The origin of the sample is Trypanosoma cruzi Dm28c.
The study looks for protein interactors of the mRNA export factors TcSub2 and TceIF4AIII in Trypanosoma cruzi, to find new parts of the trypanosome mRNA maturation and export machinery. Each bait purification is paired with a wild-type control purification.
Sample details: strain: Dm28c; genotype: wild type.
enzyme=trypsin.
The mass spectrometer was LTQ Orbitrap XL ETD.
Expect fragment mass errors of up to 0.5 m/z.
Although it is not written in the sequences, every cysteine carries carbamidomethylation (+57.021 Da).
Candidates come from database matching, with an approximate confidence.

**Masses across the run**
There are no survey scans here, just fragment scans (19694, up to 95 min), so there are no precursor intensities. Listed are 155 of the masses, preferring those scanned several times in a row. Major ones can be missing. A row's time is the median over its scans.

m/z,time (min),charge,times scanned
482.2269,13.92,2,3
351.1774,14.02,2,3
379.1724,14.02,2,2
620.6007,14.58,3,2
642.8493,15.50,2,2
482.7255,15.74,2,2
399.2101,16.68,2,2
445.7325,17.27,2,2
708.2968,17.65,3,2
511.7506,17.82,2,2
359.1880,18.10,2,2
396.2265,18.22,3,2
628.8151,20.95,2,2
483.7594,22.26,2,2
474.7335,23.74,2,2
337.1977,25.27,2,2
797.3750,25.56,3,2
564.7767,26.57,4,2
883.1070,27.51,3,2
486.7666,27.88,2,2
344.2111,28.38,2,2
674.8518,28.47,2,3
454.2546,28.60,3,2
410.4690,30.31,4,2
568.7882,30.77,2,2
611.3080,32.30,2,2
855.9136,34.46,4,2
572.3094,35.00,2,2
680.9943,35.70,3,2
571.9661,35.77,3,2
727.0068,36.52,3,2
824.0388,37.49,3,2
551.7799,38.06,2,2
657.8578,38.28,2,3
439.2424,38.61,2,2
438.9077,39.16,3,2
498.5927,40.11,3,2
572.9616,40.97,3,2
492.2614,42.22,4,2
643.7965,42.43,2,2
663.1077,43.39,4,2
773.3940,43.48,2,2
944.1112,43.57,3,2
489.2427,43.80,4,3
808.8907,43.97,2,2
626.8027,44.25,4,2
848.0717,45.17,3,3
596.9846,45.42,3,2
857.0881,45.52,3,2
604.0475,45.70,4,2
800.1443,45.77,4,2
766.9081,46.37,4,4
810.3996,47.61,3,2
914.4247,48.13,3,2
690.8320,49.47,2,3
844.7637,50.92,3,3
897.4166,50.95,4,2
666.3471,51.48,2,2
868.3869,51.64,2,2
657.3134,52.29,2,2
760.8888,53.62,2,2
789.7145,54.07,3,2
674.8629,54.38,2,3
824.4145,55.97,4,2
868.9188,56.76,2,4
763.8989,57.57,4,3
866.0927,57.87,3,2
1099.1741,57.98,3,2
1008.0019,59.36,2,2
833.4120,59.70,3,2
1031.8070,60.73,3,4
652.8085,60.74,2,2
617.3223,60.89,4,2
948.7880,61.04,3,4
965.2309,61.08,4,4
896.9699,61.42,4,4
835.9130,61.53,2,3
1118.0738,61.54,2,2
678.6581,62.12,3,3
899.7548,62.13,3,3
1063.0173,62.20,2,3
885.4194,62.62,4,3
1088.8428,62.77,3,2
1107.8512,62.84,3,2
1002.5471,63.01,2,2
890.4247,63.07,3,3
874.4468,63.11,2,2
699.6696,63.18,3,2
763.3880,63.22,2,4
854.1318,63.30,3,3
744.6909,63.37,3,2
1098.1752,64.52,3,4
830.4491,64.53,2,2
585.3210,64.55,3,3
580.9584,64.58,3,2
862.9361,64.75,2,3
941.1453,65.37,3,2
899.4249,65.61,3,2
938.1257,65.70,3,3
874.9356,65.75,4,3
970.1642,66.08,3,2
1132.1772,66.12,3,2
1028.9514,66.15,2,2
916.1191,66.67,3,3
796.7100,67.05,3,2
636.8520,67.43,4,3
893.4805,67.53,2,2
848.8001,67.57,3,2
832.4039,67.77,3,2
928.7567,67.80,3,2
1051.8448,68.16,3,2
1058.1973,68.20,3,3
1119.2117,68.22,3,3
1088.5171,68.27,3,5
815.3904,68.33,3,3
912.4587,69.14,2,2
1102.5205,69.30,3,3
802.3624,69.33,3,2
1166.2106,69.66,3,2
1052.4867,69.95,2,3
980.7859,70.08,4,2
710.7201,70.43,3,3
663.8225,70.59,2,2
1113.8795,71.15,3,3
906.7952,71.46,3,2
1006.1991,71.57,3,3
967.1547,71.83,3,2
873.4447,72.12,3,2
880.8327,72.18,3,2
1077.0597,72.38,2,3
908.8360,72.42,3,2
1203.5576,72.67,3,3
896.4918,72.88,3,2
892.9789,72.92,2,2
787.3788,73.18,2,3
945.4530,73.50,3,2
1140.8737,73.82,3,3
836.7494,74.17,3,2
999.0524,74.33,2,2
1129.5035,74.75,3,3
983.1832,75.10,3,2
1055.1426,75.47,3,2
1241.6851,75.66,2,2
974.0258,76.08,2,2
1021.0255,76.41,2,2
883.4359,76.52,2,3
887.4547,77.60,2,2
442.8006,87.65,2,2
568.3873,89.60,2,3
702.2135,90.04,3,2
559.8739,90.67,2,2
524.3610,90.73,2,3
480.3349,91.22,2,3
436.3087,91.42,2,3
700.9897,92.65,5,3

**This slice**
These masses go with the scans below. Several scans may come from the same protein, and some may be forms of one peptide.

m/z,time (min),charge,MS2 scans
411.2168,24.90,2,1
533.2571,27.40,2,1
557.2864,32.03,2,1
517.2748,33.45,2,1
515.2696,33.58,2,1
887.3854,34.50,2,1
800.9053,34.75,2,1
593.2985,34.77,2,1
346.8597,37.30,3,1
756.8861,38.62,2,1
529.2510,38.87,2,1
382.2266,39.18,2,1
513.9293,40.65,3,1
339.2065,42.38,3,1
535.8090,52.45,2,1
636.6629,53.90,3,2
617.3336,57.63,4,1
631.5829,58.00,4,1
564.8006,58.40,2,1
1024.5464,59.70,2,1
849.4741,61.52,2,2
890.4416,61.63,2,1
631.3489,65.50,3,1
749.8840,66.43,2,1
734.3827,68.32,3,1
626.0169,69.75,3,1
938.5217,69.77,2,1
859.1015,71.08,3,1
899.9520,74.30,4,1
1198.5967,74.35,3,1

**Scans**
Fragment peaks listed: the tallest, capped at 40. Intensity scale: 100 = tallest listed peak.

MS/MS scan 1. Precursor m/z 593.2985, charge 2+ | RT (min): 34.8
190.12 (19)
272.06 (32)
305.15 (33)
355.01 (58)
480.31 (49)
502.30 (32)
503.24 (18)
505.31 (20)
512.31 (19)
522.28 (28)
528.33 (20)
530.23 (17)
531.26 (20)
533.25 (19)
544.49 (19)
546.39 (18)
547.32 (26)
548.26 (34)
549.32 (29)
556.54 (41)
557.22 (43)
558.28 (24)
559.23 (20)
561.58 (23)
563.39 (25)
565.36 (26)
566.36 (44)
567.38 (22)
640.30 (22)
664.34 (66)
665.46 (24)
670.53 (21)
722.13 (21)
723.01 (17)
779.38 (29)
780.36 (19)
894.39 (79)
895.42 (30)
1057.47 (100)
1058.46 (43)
Top candidate: KYDDAIAYAR (high)
Peak annotations: y4 = 480.31; b4-NH3 = 505.31; b4 = 522.28; y6 = 664.34; y6 M+1 = 665.46; y7 = 779.38; y8 = 894.39; y8 M+1 = 895.42; y9 = 1057.47; y9 M+1 = 1058.46

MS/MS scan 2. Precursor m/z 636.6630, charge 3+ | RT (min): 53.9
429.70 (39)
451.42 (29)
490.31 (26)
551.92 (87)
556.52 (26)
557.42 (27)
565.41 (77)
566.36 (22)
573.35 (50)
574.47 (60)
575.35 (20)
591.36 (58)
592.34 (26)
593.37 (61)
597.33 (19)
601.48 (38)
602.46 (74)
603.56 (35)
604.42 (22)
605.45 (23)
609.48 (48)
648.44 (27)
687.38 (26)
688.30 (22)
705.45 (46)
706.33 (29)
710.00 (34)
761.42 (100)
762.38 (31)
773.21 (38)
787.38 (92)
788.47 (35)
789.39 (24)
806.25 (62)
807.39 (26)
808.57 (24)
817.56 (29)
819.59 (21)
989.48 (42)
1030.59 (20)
Top candidate: KGFM[+15.9949]LPAPMLTNTDVTR (high)
Peak annotations: b8^2 = 429.70; y8-H2O^2 = 451.42; y4 = 490.31; b10^2 = 551.92; y10^2 = 574.47; y5 = 591.36; y5 M+1 = 592.34; b5 = 593.37; b11^2 = 602.46; y6-H2O = 687.38; y6 = 705.45; b13^2 = 710.00; b7 = 761.42; b7 M+1 = 762.38; b9 = 989.48

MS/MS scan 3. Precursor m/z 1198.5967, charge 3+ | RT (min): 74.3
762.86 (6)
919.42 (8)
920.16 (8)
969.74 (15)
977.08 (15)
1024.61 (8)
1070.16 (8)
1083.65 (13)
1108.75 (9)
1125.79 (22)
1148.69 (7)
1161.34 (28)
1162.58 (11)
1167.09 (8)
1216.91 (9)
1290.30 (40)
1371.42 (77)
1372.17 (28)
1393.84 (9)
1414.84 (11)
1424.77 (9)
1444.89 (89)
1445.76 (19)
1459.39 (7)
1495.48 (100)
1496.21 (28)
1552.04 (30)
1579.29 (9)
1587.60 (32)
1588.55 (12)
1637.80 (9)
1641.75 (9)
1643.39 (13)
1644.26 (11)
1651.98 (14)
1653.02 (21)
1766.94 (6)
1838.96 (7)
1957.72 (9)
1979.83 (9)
Top candidate: YQEALTFYEQALALDAENVDLLNNAAAASHSLK (high)
Peak annotations: y15^2 = 762.86; y18^2 = 919.42; y10 = 969.74; y19^2 = 977.08; y20-H2O^2 = 1024.61; y11 = 1083.65; y22^2 = 1125.79; y23^2 = 1161.34; y26^2 = 1371.42; y14 = 1424.77; y27^2 = 1444.89; y28^2 = 1495.48; y29^2 = 1552.04; y30^2 = 1587.60; y16 = 1637.80; b14 = 1641.75; y31^2 = 1651.98; y17 = 1766.94

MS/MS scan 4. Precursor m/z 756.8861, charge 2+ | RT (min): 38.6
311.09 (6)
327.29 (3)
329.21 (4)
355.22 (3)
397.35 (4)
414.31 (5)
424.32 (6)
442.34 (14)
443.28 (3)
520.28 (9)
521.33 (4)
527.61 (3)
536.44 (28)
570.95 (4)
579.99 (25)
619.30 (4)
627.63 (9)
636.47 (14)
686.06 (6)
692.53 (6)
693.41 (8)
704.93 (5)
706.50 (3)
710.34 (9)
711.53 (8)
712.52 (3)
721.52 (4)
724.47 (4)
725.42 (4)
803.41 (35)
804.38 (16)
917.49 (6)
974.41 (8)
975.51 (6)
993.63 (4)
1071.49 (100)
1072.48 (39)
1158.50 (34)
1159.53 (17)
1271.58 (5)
Top candidate: AAVLSPGNPSVEESR (high)
Peak annotations: a4 = 327.29; b4 = 355.22; a5 = 414.31; b5-H2O = 424.32; b5 = 442.34; b5 M+1 = 443.28; y4 = 520.28; y10^2 = 536.44; y11^2 = 579.99; y5 = 619.30; y12^2 = 636.47; y13^2 = 686.06; b8-NH3 = 693.41; y6 = 706.50; b8 = 710.34; y14^2 = 721.52; y7 = 803.41; y7 M+1 = 804.38; y8 = 917.49; y9 = 974.41; b11 = 993.63; y10 = 1071.49; y10 M+1 = 1072.48; y11 = 1158.50; y11 M+1 = 1159.53; y12 = 1271.58

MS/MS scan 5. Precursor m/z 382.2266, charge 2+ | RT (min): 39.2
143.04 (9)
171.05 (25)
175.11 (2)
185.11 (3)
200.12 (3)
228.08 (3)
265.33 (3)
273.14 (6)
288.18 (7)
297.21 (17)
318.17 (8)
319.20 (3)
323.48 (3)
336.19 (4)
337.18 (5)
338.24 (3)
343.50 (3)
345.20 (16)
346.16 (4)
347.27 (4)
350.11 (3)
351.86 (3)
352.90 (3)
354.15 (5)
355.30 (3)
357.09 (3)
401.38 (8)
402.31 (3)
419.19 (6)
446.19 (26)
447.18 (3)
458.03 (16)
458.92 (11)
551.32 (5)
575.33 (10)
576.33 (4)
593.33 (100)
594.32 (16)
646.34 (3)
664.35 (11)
Top candidate: VAFTGIR (high)
Peak annotations: a2 = 143.04; b2 = 171.05; y1 = 175.11; y2 = 288.18; y5^2 = 297.21; b3 = 318.17; y3 = 345.20; b4 = 419.19; y4 = 446.19; y4 M+1 = 447.18; y5-H2O = 575.33; y5 = 593.33; y5 M+1 = 594.32; y6-H2O = 646.34; y6 = 664.35

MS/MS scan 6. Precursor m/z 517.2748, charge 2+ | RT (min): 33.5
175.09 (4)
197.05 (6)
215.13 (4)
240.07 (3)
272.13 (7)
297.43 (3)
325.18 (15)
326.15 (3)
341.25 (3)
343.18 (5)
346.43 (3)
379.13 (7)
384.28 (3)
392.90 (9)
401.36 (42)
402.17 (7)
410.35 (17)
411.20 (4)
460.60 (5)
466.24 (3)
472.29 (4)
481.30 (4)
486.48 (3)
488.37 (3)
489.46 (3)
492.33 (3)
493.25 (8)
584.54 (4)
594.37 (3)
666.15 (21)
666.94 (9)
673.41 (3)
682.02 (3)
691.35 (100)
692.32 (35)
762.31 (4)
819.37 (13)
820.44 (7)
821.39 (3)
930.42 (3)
Top candidate: LTQPTNGFR (high)
Peak annotations: y1 = 175.09; b2-H2O = 197.05; b2 = 215.13; b3-H2O = 325.18; b3 = 343.18; y3 = 379.13; y7-H2O^2 = 401.36; y7^2 = 410.35; y4 = 493.25; y5 = 594.37; y6-H2O = 673.41; y6 = 691.35; y6 M+1 = 692.32; y7 = 819.37; y7 M+1 = 820.44

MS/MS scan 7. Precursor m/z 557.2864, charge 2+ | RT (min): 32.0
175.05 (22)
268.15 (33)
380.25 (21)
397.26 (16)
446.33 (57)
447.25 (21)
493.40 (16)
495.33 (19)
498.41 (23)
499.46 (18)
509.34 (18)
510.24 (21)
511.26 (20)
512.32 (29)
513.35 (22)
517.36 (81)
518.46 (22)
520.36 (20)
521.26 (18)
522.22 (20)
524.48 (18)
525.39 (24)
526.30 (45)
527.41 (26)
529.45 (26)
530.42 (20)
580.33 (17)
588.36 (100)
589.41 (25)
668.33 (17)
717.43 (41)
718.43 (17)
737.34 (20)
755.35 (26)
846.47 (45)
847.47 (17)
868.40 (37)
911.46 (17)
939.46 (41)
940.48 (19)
Top candidate: [-17.0265]-QREEAASLAR (high)
Peak annotations: y1 = 175.05; b2 = 268.15; b3-NH3 = 380.25; b3 = 397.26; y4 = 446.33; y4 M+1 = 447.25; b4-NH3 = 509.34; y5 = 517.36; y5 M+1 = 518.46; b4 = 526.30; b5-NH3 = 580.33; y6 = 588.36; y6 M+1 = 589.41; b6 = 668.33; y7 = 717.43; y7 M+1 = 718.43; b7-H2O = 737.34; b7 = 755.35; y8 = 846.47; y8 M+1 = 847.47; b8 = 868.40; a9 = 911.46; b9 = 939.46; b9 M+1 = 940.48

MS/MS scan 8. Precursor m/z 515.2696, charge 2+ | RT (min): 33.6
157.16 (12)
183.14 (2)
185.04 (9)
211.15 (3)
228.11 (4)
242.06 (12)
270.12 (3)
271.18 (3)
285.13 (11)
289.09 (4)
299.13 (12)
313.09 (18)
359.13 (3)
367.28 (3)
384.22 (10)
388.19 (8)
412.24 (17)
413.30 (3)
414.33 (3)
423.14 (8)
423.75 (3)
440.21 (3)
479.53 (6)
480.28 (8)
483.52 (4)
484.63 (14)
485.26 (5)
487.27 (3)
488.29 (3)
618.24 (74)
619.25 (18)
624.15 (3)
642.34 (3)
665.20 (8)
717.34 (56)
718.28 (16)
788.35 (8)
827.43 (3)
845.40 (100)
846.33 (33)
Top candidate: AIGAVDDVNR (high)
Peak annotations: a2 or y1-H2O = 157.16; b2 = 185.04; b3 = 242.06; a4 = 285.13; y2 = 289.09; b4 = 313.09; y6^2 = 359.13; a5 = 384.22; y3 = 388.19; b5 = 412.24; b5 M+1 = 413.30; y8^2 = 423.14; y4-H2O = 485.26; y5 = 618.24; y5 M+1 = 619.25; b7 = 642.34; y6 = 717.34; y6 M+1 = 718.28; y7 = 788.35; y8 = 845.40; y8 M+1 = 846.33

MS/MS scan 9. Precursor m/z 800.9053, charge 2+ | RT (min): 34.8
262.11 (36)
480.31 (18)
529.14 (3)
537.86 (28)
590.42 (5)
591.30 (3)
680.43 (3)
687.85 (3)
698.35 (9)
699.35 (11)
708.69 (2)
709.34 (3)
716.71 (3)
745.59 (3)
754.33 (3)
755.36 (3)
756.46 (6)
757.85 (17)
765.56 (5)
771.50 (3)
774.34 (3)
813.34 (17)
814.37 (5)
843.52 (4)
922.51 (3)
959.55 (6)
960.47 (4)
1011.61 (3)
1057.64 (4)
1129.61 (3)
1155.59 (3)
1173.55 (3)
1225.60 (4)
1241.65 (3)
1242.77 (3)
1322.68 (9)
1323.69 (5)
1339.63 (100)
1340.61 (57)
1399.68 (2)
Top candidate: AIGAVDDVNRVNDSR (high)
Peak annotations: y2 = 262.11; y8^2 = 480.31; y9^2 = 537.86; y5 = 590.42; y12^2 = 680.43; y14^2 = 765.56; y7-NH3 = 843.52; y8 = 959.55; y8 M+1 = 960.47; b10 = 1011.61; y9-NH3 = 1057.64; b13-NH3 = 1322.68; b13-NH3 M+1 = 1323.69; b13 = 1339.63; b13 M+1 = 1340.61; y13-NH3 = 1399.68

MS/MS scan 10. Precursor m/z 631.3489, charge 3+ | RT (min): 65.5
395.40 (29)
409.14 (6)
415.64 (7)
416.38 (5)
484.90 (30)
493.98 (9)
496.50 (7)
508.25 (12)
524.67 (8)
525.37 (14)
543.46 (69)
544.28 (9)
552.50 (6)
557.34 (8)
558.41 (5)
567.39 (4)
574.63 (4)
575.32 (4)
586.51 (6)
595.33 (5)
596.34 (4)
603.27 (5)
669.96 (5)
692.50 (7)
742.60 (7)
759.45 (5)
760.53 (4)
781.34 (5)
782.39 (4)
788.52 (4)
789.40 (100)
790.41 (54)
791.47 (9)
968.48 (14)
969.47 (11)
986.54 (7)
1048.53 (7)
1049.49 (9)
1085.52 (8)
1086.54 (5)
Top candidate: FAVVSALAASSVPALVM[+15.9949]SR (fairly high)
Peak annotations: y7^2 = 395.40; y3 = 409.14; b11-H2O^2 = 493.98; y4 = 508.25; b12-H2O^2 = 543.46; b12^2 = 552.50; b6-H2O = 557.34; y11^2 = 567.39; b6 = 575.32; y6 = 692.50; b16^2 = 742.60; b8 = 759.45; y7 = 789.40; y7 M+1 = 790.41; b11-H2O = 986.54; b12-H2O = 1085.52; b12-H2O M+1 = 1086.54

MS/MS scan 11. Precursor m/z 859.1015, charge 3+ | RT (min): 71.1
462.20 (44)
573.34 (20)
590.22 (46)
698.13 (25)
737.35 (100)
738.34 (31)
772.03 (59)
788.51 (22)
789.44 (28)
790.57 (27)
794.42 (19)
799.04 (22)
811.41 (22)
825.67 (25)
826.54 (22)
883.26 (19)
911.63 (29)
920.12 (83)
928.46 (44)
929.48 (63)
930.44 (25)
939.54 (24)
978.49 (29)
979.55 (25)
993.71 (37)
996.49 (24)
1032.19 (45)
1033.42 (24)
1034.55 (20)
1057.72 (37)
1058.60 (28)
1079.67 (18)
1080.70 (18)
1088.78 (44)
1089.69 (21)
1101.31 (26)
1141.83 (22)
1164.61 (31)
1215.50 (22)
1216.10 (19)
Top candidate: GVSGVINALNATQDAGEQLFQSVEK (fairly high)
Peak annotations: y4 = 462.20; y5-NH3 = 573.34; y5 = 590.22; y6 = 737.35; y6 M+1 = 738.34; b9-NH3 = 794.42; b9 = 811.41; y16^2 = 883.26; b19^2 = 920.12; y17^2 = 939.54; y8 = 978.49; b20^2 = 993.71; b11 = 996.49; y19^2 = 1032.19; b21^2 = 1057.72; y20^2 = 1088.78; b22^2 = 1101.31; y10 = 1164.61; b24^2 = 1215.50

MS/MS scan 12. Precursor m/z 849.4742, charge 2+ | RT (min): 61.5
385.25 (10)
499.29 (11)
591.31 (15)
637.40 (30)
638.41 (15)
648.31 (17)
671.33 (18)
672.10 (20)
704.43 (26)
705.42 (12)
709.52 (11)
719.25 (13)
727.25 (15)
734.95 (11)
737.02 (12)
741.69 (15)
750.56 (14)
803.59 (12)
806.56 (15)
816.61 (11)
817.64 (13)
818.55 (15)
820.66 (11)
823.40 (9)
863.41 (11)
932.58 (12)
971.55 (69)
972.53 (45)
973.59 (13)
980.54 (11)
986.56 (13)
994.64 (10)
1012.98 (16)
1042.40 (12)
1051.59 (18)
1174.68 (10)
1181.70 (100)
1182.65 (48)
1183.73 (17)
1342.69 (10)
Top candidate: VVGTCPLPAVFTAPIR (fairly high)
Peak annotations: y3 = 385.25; b5-H2O = 499.29; y11^2 = 591.31; y12^2 = 671.33; y6 = 704.43; y6 M+1 = 705.42; b7 = 727.25; y14^2 = 750.56; y7 = 803.59; y9 = 971.55; y9 M+1 = 972.53; b10 = 994.64; y11 = 1181.70; y11 M+1 = 1182.65

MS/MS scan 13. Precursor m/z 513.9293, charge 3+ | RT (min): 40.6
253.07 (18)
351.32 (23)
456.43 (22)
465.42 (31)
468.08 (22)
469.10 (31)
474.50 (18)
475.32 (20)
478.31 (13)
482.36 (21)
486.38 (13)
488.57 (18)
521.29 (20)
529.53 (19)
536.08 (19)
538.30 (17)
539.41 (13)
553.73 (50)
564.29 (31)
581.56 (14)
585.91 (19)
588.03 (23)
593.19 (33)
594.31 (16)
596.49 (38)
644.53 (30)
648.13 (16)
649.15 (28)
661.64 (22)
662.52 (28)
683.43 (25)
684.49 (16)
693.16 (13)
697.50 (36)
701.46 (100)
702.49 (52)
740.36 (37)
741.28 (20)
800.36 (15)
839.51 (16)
Top candidate: HDIVQFVHTNMAK (high)
Peak annotations: b2 = 253.07; y6^2 = 351.32; y8^2 = 474.50; y9^2 = 538.30; y5 = 564.29; b5 = 593.19; b5 M+1 = 594.31; b10^2 = 596.49; y11^2 = 644.53; b12^2 = 697.50; y6 = 701.46; y6 M+1 = 702.49; b6 = 740.36; b6 M+1 = 741.28; y7 = 800.36; b7 = 839.51

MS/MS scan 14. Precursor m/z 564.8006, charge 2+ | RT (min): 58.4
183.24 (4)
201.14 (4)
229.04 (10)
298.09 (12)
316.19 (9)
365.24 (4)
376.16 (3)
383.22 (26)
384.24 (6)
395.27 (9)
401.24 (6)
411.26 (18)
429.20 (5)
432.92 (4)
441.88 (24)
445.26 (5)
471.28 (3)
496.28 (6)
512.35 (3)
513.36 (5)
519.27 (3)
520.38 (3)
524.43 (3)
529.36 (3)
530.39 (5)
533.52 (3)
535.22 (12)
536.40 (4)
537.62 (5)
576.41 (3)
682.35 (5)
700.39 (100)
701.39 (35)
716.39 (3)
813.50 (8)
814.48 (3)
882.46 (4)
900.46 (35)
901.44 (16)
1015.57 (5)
Top candidate: LDSIFGTFTK (high)
Peak annotations: a2 = 201.14; b2 = 229.04; b3-H2O = 298.09; b3 = 316.19; y3 = 395.27; a4 = 401.24; b4-H2O = 411.26; b4 = 429.20; y8-H2O^2 = 441.88; y4 = 496.28; y5-H2O = 535.22; y5-H2O M+1 = 536.40; b5 = 576.41; y6-H2O = 682.35; y6 = 700.39; y6 M+1 = 701.39; b7-H2O = 716.39; y7 = 813.50; y7 M+1 = 814.48; y8-H2O = 882.46; y8 = 900.46; y8 M+1 = 901.44; y9 = 1015.57

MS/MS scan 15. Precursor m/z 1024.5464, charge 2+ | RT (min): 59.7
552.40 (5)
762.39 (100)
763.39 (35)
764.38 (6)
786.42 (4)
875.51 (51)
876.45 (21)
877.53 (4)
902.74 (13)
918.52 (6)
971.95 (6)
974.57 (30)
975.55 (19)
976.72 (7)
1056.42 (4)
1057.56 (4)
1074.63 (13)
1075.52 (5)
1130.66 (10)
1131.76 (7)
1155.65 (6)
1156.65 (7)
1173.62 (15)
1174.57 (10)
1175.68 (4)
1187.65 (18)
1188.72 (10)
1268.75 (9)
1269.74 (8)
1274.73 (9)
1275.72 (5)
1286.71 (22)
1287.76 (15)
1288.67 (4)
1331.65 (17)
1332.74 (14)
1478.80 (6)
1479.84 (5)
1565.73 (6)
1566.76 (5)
Top candidate: LLQQSFGSGGVVLPLCSTGK (high)
Peak annotations: y7 = 762.39; y7 M+1 = 763.39; y8 = 875.51; y8 M+1 = 876.45; y18-H2O^2 = 902.74; b9 = 918.52; y9 = 974.57; b10 = 975.55; b10 M+1 = 976.72; b11 = 1074.63; b11 M+1 = 1075.52; y11 = 1130.66; y11 M+1 = 1131.76; b12-H2O = 1155.65; b12-NH3 = 1156.65; b12 = 1173.62; b12 M+1 = 1174.57; y12 = 1187.65; y12 M+1 = 1188.72; b13-H2O = 1268.75; y13 = 1274.73; y13 M+1 = 1275.72; b13 = 1286.71; b13 M+1 = 1287.76; y14 = 1331.65; y14 M+1 = 1332.74; y16 = 1565.73; y16 M+1 = 1566.76

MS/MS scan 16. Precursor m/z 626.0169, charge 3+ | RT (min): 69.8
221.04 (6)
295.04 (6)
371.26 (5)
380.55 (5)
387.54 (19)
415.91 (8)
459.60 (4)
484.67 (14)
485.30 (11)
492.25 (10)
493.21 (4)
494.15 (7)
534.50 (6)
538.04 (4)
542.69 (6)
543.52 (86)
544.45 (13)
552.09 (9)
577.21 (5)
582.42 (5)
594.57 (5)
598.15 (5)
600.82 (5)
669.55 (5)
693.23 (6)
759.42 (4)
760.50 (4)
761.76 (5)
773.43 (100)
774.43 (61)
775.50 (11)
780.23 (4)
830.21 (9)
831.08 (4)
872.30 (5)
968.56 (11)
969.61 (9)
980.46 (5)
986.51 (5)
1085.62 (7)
Against scan 10, the neutral mass is about 16.00 Da lighter. Recurring here: that scan's b8 and b12^2. Moved by the same mass, divided by the ion's charge: that scan's y4 to 492.25, y7 to 773.43, y7^2 to 387.54.
Top candidate: FAVVSALAASSVPALVMSR (fairly high)
Peak annotations: y7^2 = 387.54; b9^2 = 415.91; y4 = 492.25; y4 M+1 = 493.21; b12-H2O^2 = 543.52; b12^2 = 552.09; b13^2 = 600.82; b8 = 759.42; y7 = 773.43; y7 M+1 = 774.43; b9 = 830.21; b9 M+1 = 831.08; y8 = 872.30; b11-H2O = 986.51

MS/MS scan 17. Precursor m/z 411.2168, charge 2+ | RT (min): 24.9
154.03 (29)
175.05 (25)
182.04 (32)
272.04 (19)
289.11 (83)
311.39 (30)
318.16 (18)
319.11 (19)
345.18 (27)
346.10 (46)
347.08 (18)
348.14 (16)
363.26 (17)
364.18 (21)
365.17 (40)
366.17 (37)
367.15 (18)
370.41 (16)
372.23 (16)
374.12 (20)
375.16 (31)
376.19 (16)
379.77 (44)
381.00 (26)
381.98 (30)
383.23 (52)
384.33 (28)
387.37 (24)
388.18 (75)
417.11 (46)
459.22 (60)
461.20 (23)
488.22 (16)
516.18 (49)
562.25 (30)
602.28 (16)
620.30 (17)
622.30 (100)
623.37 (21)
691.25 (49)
Top candidate: QAYAVNR (high)
Peak annotations: y1 = 175.05; b2-H2O = 182.04; y2 = 289.11; b3-H2O = 345.18; b3-NH3 = 346.10; b3 = 363.26; y3 = 388.18; y4 = 459.22; y5 = 622.30; y5 M+1 = 623.37

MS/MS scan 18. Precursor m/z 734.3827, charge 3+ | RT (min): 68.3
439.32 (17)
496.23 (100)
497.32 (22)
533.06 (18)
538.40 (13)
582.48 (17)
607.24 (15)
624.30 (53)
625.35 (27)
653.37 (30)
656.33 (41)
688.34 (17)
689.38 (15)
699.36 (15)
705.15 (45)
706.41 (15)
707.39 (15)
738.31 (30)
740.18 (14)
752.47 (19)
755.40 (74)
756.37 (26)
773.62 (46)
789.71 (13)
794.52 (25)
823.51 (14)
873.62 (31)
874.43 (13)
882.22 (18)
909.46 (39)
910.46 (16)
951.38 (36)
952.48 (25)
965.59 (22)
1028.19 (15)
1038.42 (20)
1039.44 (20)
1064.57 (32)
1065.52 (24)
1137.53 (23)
Top candidate: IENVAEVPLVVEDAVQGYEK (high)
Peak annotations: y3 = 439.32; y4 = 496.23; y4 M+1 = 497.32; b10^2 = 533.06; b11^2 = 582.48; y5-NH3 = 607.24; y5 = 624.30; y5 M+1 = 625.35; b6 = 656.33; b14^2 = 740.18; b7 = 755.40; b7 M+1 = 756.37; y14^2 = 773.62; b15^2 = 789.71; y7 = 794.52; y16^2 = 873.62; b17^2 = 882.22; y8 = 909.46; y8 M+1 = 910.46; b9 = 965.59; b19^2 = 1028.19; y9 = 1038.42; b10 = 1064.57; b10 M+1 = 1065.52; y10 = 1137.53

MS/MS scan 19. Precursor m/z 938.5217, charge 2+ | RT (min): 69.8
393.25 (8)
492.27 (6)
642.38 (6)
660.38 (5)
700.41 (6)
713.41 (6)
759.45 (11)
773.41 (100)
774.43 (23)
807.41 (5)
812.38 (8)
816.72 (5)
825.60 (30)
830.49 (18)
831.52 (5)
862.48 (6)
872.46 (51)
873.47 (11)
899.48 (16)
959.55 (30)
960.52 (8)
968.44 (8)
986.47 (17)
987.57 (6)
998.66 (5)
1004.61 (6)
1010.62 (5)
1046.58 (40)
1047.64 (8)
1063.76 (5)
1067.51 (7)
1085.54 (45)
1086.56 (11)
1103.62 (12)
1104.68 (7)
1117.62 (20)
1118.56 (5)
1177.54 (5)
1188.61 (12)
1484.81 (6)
Same neutral mass as scan 16, at another charge and at about the same time. The peaks in common include that scan's b8, b9, y4, y7 and y8.
Top candidate: FAVVSALAASSVPALVMSR (fairly high)
Peak annotations: y3 = 393.25; y4 = 492.27; y13-H2O^2 = 642.38; a7 = 660.38; b8 = 759.45; y7 = 773.41; y7 M+1 = 774.43; b9-H2O = 812.38; b9 = 830.49; b9 M+1 = 831.52; y8 = 872.46; y8 M+1 = 873.47; b10-H2O = 899.48; y9 = 959.55; y9 M+1 = 960.52; b11-H2O = 986.47; b11 = 1004.61; y10 = 1046.58; y10 M+1 = 1047.64; b12-H2O = 1085.54; b12-H2O M+1 = 1086.56; b12 = 1103.62; b12 M+1 = 1104.68; y11 = 1117.62; y11 M+1 = 1118.56; y12 = 1188.61

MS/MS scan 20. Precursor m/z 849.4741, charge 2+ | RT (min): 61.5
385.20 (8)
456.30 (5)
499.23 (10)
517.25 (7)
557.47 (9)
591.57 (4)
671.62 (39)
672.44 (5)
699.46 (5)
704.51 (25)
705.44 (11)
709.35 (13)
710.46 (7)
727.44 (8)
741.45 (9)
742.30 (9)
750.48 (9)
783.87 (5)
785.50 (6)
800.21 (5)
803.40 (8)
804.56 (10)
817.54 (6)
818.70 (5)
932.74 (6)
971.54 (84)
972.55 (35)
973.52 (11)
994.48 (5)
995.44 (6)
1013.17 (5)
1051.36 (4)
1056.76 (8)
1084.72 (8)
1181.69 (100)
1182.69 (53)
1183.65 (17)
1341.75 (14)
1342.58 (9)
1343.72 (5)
Same precursor as scan 12 and at about the same time. The peaks in common include that scan's y3, y6, y7, y9, y11, y11^2, y12^2 and y14^2.
Top candidate: VVGTCPLPAVFTAPIR (high)
Peak annotations: y3 = 385.20; y4 = 456.30; b5-H2O = 499.23; b5 = 517.25; y5 = 557.47; y11^2 = 591.57; y12^2 = 671.62; a7 = 699.46; y6 = 704.51; y6 M+1 = 705.44; b7-H2O = 709.35; b7-H2O M+1 = 710.46; b7 = 727.44; y14-H2O^2 = 741.45; y14^2 = 750.48; y7-H2O = 785.50; y15^2 = 800.21; y7 = 803.40; y9 = 971.54; y9 M+1 = 972.55; b10 = 994.48; y10 = 1084.72; y11 = 1181.69; y11 M+1 = 1182.69; y12 = 1341.75; y12 M+1 = 1342.58

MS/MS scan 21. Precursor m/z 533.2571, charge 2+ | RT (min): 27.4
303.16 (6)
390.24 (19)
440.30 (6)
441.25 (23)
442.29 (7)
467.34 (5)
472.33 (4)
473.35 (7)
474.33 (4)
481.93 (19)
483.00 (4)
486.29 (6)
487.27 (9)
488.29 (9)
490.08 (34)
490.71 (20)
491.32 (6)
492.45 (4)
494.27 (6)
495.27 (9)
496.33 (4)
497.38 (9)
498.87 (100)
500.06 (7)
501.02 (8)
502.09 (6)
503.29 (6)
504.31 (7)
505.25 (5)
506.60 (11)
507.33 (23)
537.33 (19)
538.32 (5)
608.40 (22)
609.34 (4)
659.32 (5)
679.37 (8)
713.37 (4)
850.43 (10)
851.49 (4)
Top candidate: QSGNAAFSAGR (high)
Peak annotations: y3 = 303.16; y4 = 390.24; b5-H2O = 440.30; b5-NH3 = 441.25; b5-NH3 M+1 = 442.29; y5 = 537.33; y5 M+1 = 538.32; y6 = 608.40; y6 M+1 = 609.34; b7-NH3 = 659.32; y7 = 679.37; y9 = 850.43; y9 M+1 = 851.49

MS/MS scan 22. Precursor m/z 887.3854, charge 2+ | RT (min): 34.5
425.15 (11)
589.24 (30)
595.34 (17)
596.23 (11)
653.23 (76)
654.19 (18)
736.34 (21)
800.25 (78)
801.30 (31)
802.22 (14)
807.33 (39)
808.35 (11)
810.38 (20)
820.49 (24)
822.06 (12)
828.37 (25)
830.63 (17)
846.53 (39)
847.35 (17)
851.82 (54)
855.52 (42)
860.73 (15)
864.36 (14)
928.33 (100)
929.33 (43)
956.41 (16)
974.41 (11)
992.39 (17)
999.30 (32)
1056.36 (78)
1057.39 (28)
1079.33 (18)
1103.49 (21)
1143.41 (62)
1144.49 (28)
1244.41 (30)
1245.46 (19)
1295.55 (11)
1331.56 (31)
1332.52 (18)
Top candidate: IGGGGTSTSGAGAFGNM[+15.9949]CR (high)
Peak annotations: b6-H2O = 425.15; y5 = 653.23; y5 M+1 = 654.19; y15-H2O^2 = 736.34; y6 = 800.25; y6 M+1 = 801.30; b11-H2O = 828.37; y8 = 928.33; y8 M+1 = 929.33; b13-H2O = 956.41; b13 = 974.41; y9 = 999.30; y10 = 1056.36; y10 M+1 = 1057.39; b14-H2O = 1103.49; y11 = 1143.41; y11 M+1 = 1144.49; y12 = 1244.41; y12 M+1 = 1245.46; y13 = 1331.56; y13 M+1 = 1332.52

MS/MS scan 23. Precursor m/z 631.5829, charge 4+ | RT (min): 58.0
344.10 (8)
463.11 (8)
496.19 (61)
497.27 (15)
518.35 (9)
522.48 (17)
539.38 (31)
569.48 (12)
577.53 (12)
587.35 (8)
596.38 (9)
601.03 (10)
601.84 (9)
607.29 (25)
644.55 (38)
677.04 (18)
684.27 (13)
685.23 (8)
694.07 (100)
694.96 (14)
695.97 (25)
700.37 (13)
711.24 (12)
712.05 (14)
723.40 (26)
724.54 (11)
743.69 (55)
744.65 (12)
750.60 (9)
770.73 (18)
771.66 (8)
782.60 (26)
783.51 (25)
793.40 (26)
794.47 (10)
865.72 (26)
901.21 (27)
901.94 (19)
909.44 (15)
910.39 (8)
Against scan 18, this peptide measures about 322.18 Da heavier. Recurring here: that scan's y4 and y8. Moved by the same mass, divided by the ion's charge: scan 18's b10^2 to 694.07 (b13^2 here), b11^2 to 743.69 (b14^2 here), b14^2 to 901.21 (b17^2 here).
Top candidate: GHKIENVAEVPLVVEDAVQGYEK (high)
Peak annotations: b13^3 = 463.11; y4 = 496.19; y4 M+1 = 497.27; b10^2 or b15^3 = 539.38; y10^2 = 569.48; y5-NH3 = 607.29; b12^2 = 644.55; b13^2 = 694.07; y6 = 723.40; y6 M+1 = 724.54; b14^2 = 743.69; b16^2 = 865.72; b17^2 = 901.21; y8 = 909.44; y8 M+1 = 910.39

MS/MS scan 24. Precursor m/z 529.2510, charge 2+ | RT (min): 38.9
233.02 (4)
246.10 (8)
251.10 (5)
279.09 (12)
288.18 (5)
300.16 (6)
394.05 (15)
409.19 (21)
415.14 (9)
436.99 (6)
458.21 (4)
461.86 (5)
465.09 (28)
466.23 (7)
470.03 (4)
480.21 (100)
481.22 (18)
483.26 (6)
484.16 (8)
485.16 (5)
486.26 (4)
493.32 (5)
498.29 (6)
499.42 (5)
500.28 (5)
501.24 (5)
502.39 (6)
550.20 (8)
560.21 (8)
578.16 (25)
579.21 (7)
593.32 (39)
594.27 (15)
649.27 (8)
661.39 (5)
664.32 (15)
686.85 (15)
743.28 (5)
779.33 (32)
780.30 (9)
Relative to scan 1, the neutral mass is about 128.10 Da lighter. The peaks in common include that scan's y4, y6 and y7. Shifted by that mass: scan 1's b4 to 394.05 (b3 here).
Top candidate: YDDAIAYAR (high)
Peak annotations: y2 = 246.10; a2 = 251.10; b2 = 279.09; b3 = 394.05; y3 = 409.19; b4 = 465.09; b4 M+1 = 466.23; y4 = 480.21; y4 M+1 = 481.22; a5 = 550.20; b5-H2O = 560.21; b5 = 578.16; b5 M+1 = 579.21; y5 = 593.32; y5 M+1 = 594.27; b6 = 649.27; y6 = 664.32; y7 = 779.33; y7 M+1 = 780.30

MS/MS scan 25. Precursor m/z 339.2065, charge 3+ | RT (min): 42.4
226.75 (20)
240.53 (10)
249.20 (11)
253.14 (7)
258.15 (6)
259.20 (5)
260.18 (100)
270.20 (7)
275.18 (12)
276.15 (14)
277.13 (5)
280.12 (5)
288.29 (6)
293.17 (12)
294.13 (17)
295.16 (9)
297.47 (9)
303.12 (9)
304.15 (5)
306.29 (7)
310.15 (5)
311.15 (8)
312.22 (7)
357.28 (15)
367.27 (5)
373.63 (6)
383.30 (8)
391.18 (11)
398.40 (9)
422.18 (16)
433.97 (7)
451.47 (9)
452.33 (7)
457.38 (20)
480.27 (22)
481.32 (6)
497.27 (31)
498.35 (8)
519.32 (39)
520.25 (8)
Top candidate: LRLNPFQK (high)
Peak annotations: b4^2 = 249.20; b2-NH3 = 253.14; y2-NH3 = 258.15; y4^2 = 260.18; b2 = 270.20; y2 = 275.18; b3 = 383.30; y3 = 422.18; b4 = 497.27; b4 M+1 = 498.35; y4 = 519.32; y4 M+1 = 520.25

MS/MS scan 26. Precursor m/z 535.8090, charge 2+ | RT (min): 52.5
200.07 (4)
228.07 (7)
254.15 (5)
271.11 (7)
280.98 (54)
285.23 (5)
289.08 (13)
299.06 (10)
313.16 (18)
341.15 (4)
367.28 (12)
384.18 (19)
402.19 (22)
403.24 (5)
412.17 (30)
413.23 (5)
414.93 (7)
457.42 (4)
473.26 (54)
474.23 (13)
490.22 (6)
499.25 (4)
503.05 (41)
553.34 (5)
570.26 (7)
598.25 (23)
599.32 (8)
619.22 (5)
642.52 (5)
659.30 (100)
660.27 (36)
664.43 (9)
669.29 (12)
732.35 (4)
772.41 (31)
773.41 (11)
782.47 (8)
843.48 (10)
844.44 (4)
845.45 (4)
Top candidate: VGAALWALNR (high)
Peak annotations: a3 = 200.07; b3 = 228.07; y2 = 289.08; b4 = 299.06; y3-H2O or a5 = 384.18; y3 = 402.19; y3 M+1 = 403.24; b5 = 412.17; b5 M+1 = 413.23; y4 = 473.26; y4 M+1 = 474.23; a6 = 570.26; b6 = 598.25; b6 M+1 = 599.32; y5 = 659.30; y5 M+1 = 660.27; b7 = 669.29; y6 = 772.41; y6 M+1 = 773.41; b8 = 782.47; y7 = 843.48; y7 M+1 = 844.44

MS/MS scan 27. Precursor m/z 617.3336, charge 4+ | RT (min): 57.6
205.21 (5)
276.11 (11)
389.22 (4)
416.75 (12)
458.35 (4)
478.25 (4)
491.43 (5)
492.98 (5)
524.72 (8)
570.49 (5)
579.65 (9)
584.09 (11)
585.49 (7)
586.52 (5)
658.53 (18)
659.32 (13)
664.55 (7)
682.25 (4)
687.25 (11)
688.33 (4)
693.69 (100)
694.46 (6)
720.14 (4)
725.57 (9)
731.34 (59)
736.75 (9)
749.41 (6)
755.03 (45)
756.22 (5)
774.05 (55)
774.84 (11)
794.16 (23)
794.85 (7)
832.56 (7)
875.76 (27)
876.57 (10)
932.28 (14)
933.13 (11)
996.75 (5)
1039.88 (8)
Top candidate: FGALSQLYDVSKPLDVEKEISK (high)
Peak annotations: b2 = 205.21; b3 = 276.11; b4 = 389.22; y7^2 = 416.75; y13^3 = 491.43; y10^2 = 579.65; y15^3 = 584.09; y17-H2O^3 or b18-H2O^3 = 658.53; y12^2 = 687.25; y18^3 = 693.69; y19^3 = 731.34; y13^2 = 736.75; y20^3 = 755.03; y21^3 or b21^3 = 774.05; y14^2 = 794.16; y7 = 832.56; y15^2 = 875.76; y16^2 or b17^2 = 932.28; y18^2 = 1039.88

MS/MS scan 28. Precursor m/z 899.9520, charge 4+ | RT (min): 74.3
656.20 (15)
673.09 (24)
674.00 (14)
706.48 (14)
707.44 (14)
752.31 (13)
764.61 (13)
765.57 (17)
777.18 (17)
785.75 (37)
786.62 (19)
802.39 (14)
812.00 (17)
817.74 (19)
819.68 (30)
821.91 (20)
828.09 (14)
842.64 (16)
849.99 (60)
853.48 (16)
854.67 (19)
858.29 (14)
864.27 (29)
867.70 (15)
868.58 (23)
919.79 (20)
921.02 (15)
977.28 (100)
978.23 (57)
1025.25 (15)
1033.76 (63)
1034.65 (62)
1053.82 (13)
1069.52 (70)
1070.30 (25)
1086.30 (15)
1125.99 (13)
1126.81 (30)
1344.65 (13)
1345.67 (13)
Top candidate: YQEALTFYEQALALDAENVDLLNNAAAASHSLK via the M+3 peak (medium) / YQEALTFYEQALALDAENVDLLNN[+0.9840]AAAASHSLK via the M+2 peak (very low) / YQEALTFYEQALALDAENVDLLN[+0.9840]NAAAASHSLK via the M+2 peak (very low)
Peak annotations, assuming the first: b6 = 706.48; y16^2 = 819.68; b7 = 853.48; y18^2 = 919.79; y19^2 = 977.28; y20^2 = 1033.76; y21^2 = 1069.52; y22^2 = 1125.99; b11 = 1344.65; b11 M+1 = 1345.67

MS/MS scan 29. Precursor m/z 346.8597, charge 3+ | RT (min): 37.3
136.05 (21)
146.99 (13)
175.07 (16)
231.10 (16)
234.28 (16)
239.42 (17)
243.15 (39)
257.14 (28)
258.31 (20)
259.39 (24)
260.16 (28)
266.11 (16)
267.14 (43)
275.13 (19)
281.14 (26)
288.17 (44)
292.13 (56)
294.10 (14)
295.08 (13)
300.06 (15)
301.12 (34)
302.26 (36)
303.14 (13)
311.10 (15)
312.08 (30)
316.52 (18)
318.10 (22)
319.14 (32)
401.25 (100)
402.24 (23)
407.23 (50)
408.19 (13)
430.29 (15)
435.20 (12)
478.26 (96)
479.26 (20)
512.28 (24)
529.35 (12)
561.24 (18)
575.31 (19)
Top candidate: TKEAMAFLK (high)
Peak annotations: y1 = 146.99; y2 = 260.16; b5^2 = 281.14; y3 = 407.23; y3 M+1 = 408.19; b4 = 430.29; y4 = 478.26; y4 M+1 = 479.26; b5 = 561.24

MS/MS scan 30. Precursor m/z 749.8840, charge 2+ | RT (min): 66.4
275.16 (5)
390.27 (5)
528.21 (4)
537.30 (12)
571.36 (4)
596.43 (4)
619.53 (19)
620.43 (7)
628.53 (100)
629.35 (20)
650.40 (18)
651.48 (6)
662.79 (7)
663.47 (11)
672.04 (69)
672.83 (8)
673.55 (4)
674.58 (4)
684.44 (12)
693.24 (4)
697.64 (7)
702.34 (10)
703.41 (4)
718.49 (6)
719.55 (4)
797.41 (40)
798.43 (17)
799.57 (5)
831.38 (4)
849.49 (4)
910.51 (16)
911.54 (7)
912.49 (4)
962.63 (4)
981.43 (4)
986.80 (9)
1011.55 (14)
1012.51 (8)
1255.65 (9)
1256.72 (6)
Top candidate: GVSPFTLFLM[+15.9949]DQK (high)
Peak annotations: y2 = 275.16; y3 = 390.27; y4 = 537.30; b6-H2O = 571.36; y10-H2O^2 = 619.53; y10^2 = 628.53; y5 = 650.40; y5 M+1 = 651.48; y11^2 = 672.04; b7-H2O = 684.44; b7 = 702.34; b7 M+1 = 703.41; y6 = 797.41; y6 M+1 = 798.43; b8-H2O = 831.38; b8 = 849.49; y7 = 910.51; y7 M+1 = 911.54; b9 = 962.63; y8 = 1011.55; y8 M+1 = 1012.51; y10 = 1255.65; y10 M+1 = 1256.72

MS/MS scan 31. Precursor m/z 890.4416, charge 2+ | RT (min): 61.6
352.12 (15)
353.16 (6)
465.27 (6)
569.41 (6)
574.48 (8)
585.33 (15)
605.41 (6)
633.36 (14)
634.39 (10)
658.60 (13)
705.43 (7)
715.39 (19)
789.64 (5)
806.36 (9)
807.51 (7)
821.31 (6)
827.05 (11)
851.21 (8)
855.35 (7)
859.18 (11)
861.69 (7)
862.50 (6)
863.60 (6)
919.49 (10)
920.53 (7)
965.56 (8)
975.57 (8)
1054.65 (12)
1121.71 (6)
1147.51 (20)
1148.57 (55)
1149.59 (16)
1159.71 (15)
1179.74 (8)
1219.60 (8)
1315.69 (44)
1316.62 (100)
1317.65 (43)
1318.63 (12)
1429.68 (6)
Compared with scan 2, this peptide measures about 128.10 Da lighter. The peaks in common include that scan's y6. Moved by the same mass: scan 2's b5 to 465.27 (b4 here), b7 to 633.36 (b6 here).
Top candidate: GFM[+15.9949]LPAPMLTNTDVTR (fairly high)
Peak annotations: b3 = 352.12; b4 = 465.27; a6 = 605.41; b6 = 633.36; y12^2 = 658.60; y6 = 705.43; y7 = 806.36; y8 = 919.49; y8 M+1 = 920.53; y10 = 1147.51; y12 = 1315.69

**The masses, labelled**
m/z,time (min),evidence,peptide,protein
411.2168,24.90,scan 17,QAYAVNR,60S ribosomal protein L4 (V5BH60)
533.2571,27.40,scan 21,QSGNAAFSAGR,Uncharacterized protein (A0A2V2W3H7)
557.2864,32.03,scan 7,[-17.0265]-QREEAASLAR,Kinetoplast-associated protein (V5BT80)
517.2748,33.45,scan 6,LTQPTNGFR,60S ribosomal protein L4 (V5BH60)
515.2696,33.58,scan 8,AIGAVDDVNR,60S ribosomal protein L4 (V5BH60)
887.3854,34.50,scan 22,IGGGGTSTSGAGAFGNM[+15.9949]CR,60S ribosomal protein L4 (V5BH60)
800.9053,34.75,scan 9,AIGAVDDVNRVNDSR,60S ribosomal protein L4 (V5BH60)
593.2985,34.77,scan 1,KYDDAIAYAR,Uncharacterized protein (A0A2V2W3H7)
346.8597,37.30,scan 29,TKEAMAFLK,60S ribosomal protein L4 (V5BH60)
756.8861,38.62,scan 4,AAVLSPGNPSVEESR,Uncharacterized protein (A0A2V2W3H7)
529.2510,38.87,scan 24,YDDAIAYAR,Uncharacterized protein (A0A2V2W3H7)
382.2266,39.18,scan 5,VAFTGIR,Uncharacterized protein (A0A2V2W3H7)
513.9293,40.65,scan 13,HDIVQFVHTNMAK,60S ribosomal protein L4 (V5BH60)
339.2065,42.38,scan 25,LRLNPFQK,60S ribosomal protein L4 (V5BH60)
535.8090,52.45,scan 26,VGAALWALNR,Uncharacterized protein (A0A2V2W3H7)
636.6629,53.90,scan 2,KGFM[+15.9949]LPAPMLTNTDVTR,60S ribosomal protein L4 (V5BH60)
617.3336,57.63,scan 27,FGALSQLYDVSKPLDVEKEISK,Kinetoplast-associated protein (V5BT80)
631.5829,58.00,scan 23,GHKIENVAEVPLVVEDAVQGYEK,60S ribosomal protein L4 (V5BH60)
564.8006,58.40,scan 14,LDSIFGTFTK,60S ribosomal protein L4 (V5BH60)
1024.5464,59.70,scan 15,LLQQSFGSGGVVLPLCSTGK,Uncharacterized protein (A0A2V2W3H7)
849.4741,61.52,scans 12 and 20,VVGTCPLPAVFTAPIR,60S ribosomal protein L4 (V5BH60)
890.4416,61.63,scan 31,GFM[+15.9949]LPAPMLTNTDVTR,60S ribosomal protein L4 (V5BH60)
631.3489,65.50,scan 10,FAVVSALAASSVPALVM[+15.9949]SR,60S ribosomal protein L4 (V5BH60)
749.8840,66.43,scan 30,GVSPFTLFLM[+15.9949]DQK,Kinetoplast-associated protein (V5BT80)
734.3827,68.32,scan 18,IENVAEVPLVVEDAVQGYEK,60S ribosomal protein L4 (V5BH60)
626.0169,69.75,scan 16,FAVVSALAASSVPALVMSR,60S ribosomal protein L4 (V5BH60)
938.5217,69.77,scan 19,FAVVSALAASSVPALVMSR,60S ribosomal protein L4 (V5BH60)
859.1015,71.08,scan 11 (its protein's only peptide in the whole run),GVSGVINALNATQDAGEQLFQSVEK,Paraflagellar rod component (V5BDF9) (rests on one peptide)
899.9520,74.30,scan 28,YQEALTFYEQALALDAENVDLLNNAAAASHSLK via the M+3 peak (uncertain),Uncharacterized protein (A0A2V2W3H7)
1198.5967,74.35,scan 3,YQEALTFYEQALALDAENVDLLNNAAAASHSLK,Uncharacterized protein (A0A2V2W3H7)

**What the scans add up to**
- Scans 1, 3, 4, 5, 15, 21, 24, 26 and 28: 8 peptides of Uncharacterized protein (C4B63_2g305, A0A2V2W3H7). These scans cover residues 9-62, 77-86, 97-111, 117-136 and 311-317 of its 352 residues.
- Scans 2, 6, 8, 9, 10, 12, 13, 14, 16, 17, 18, 19, 20, 22, 23, 25, 29 and 31: 15 peptides of 60S ribosomal protein L4 (TCDM_04279, V5BH60). These scans cover residues 76-104, 108-114, 137-155, 180-245, 317-326, 332-348, 372-380 and 386-393 of its 433 residues.
- Scans 7, 27 and 30: 3 peptides of Kinetoplast-associated protein (TCDM_03472, V5BT80). These scans cover residues 10-22, 71-80 and 107-128 of its 185 residues.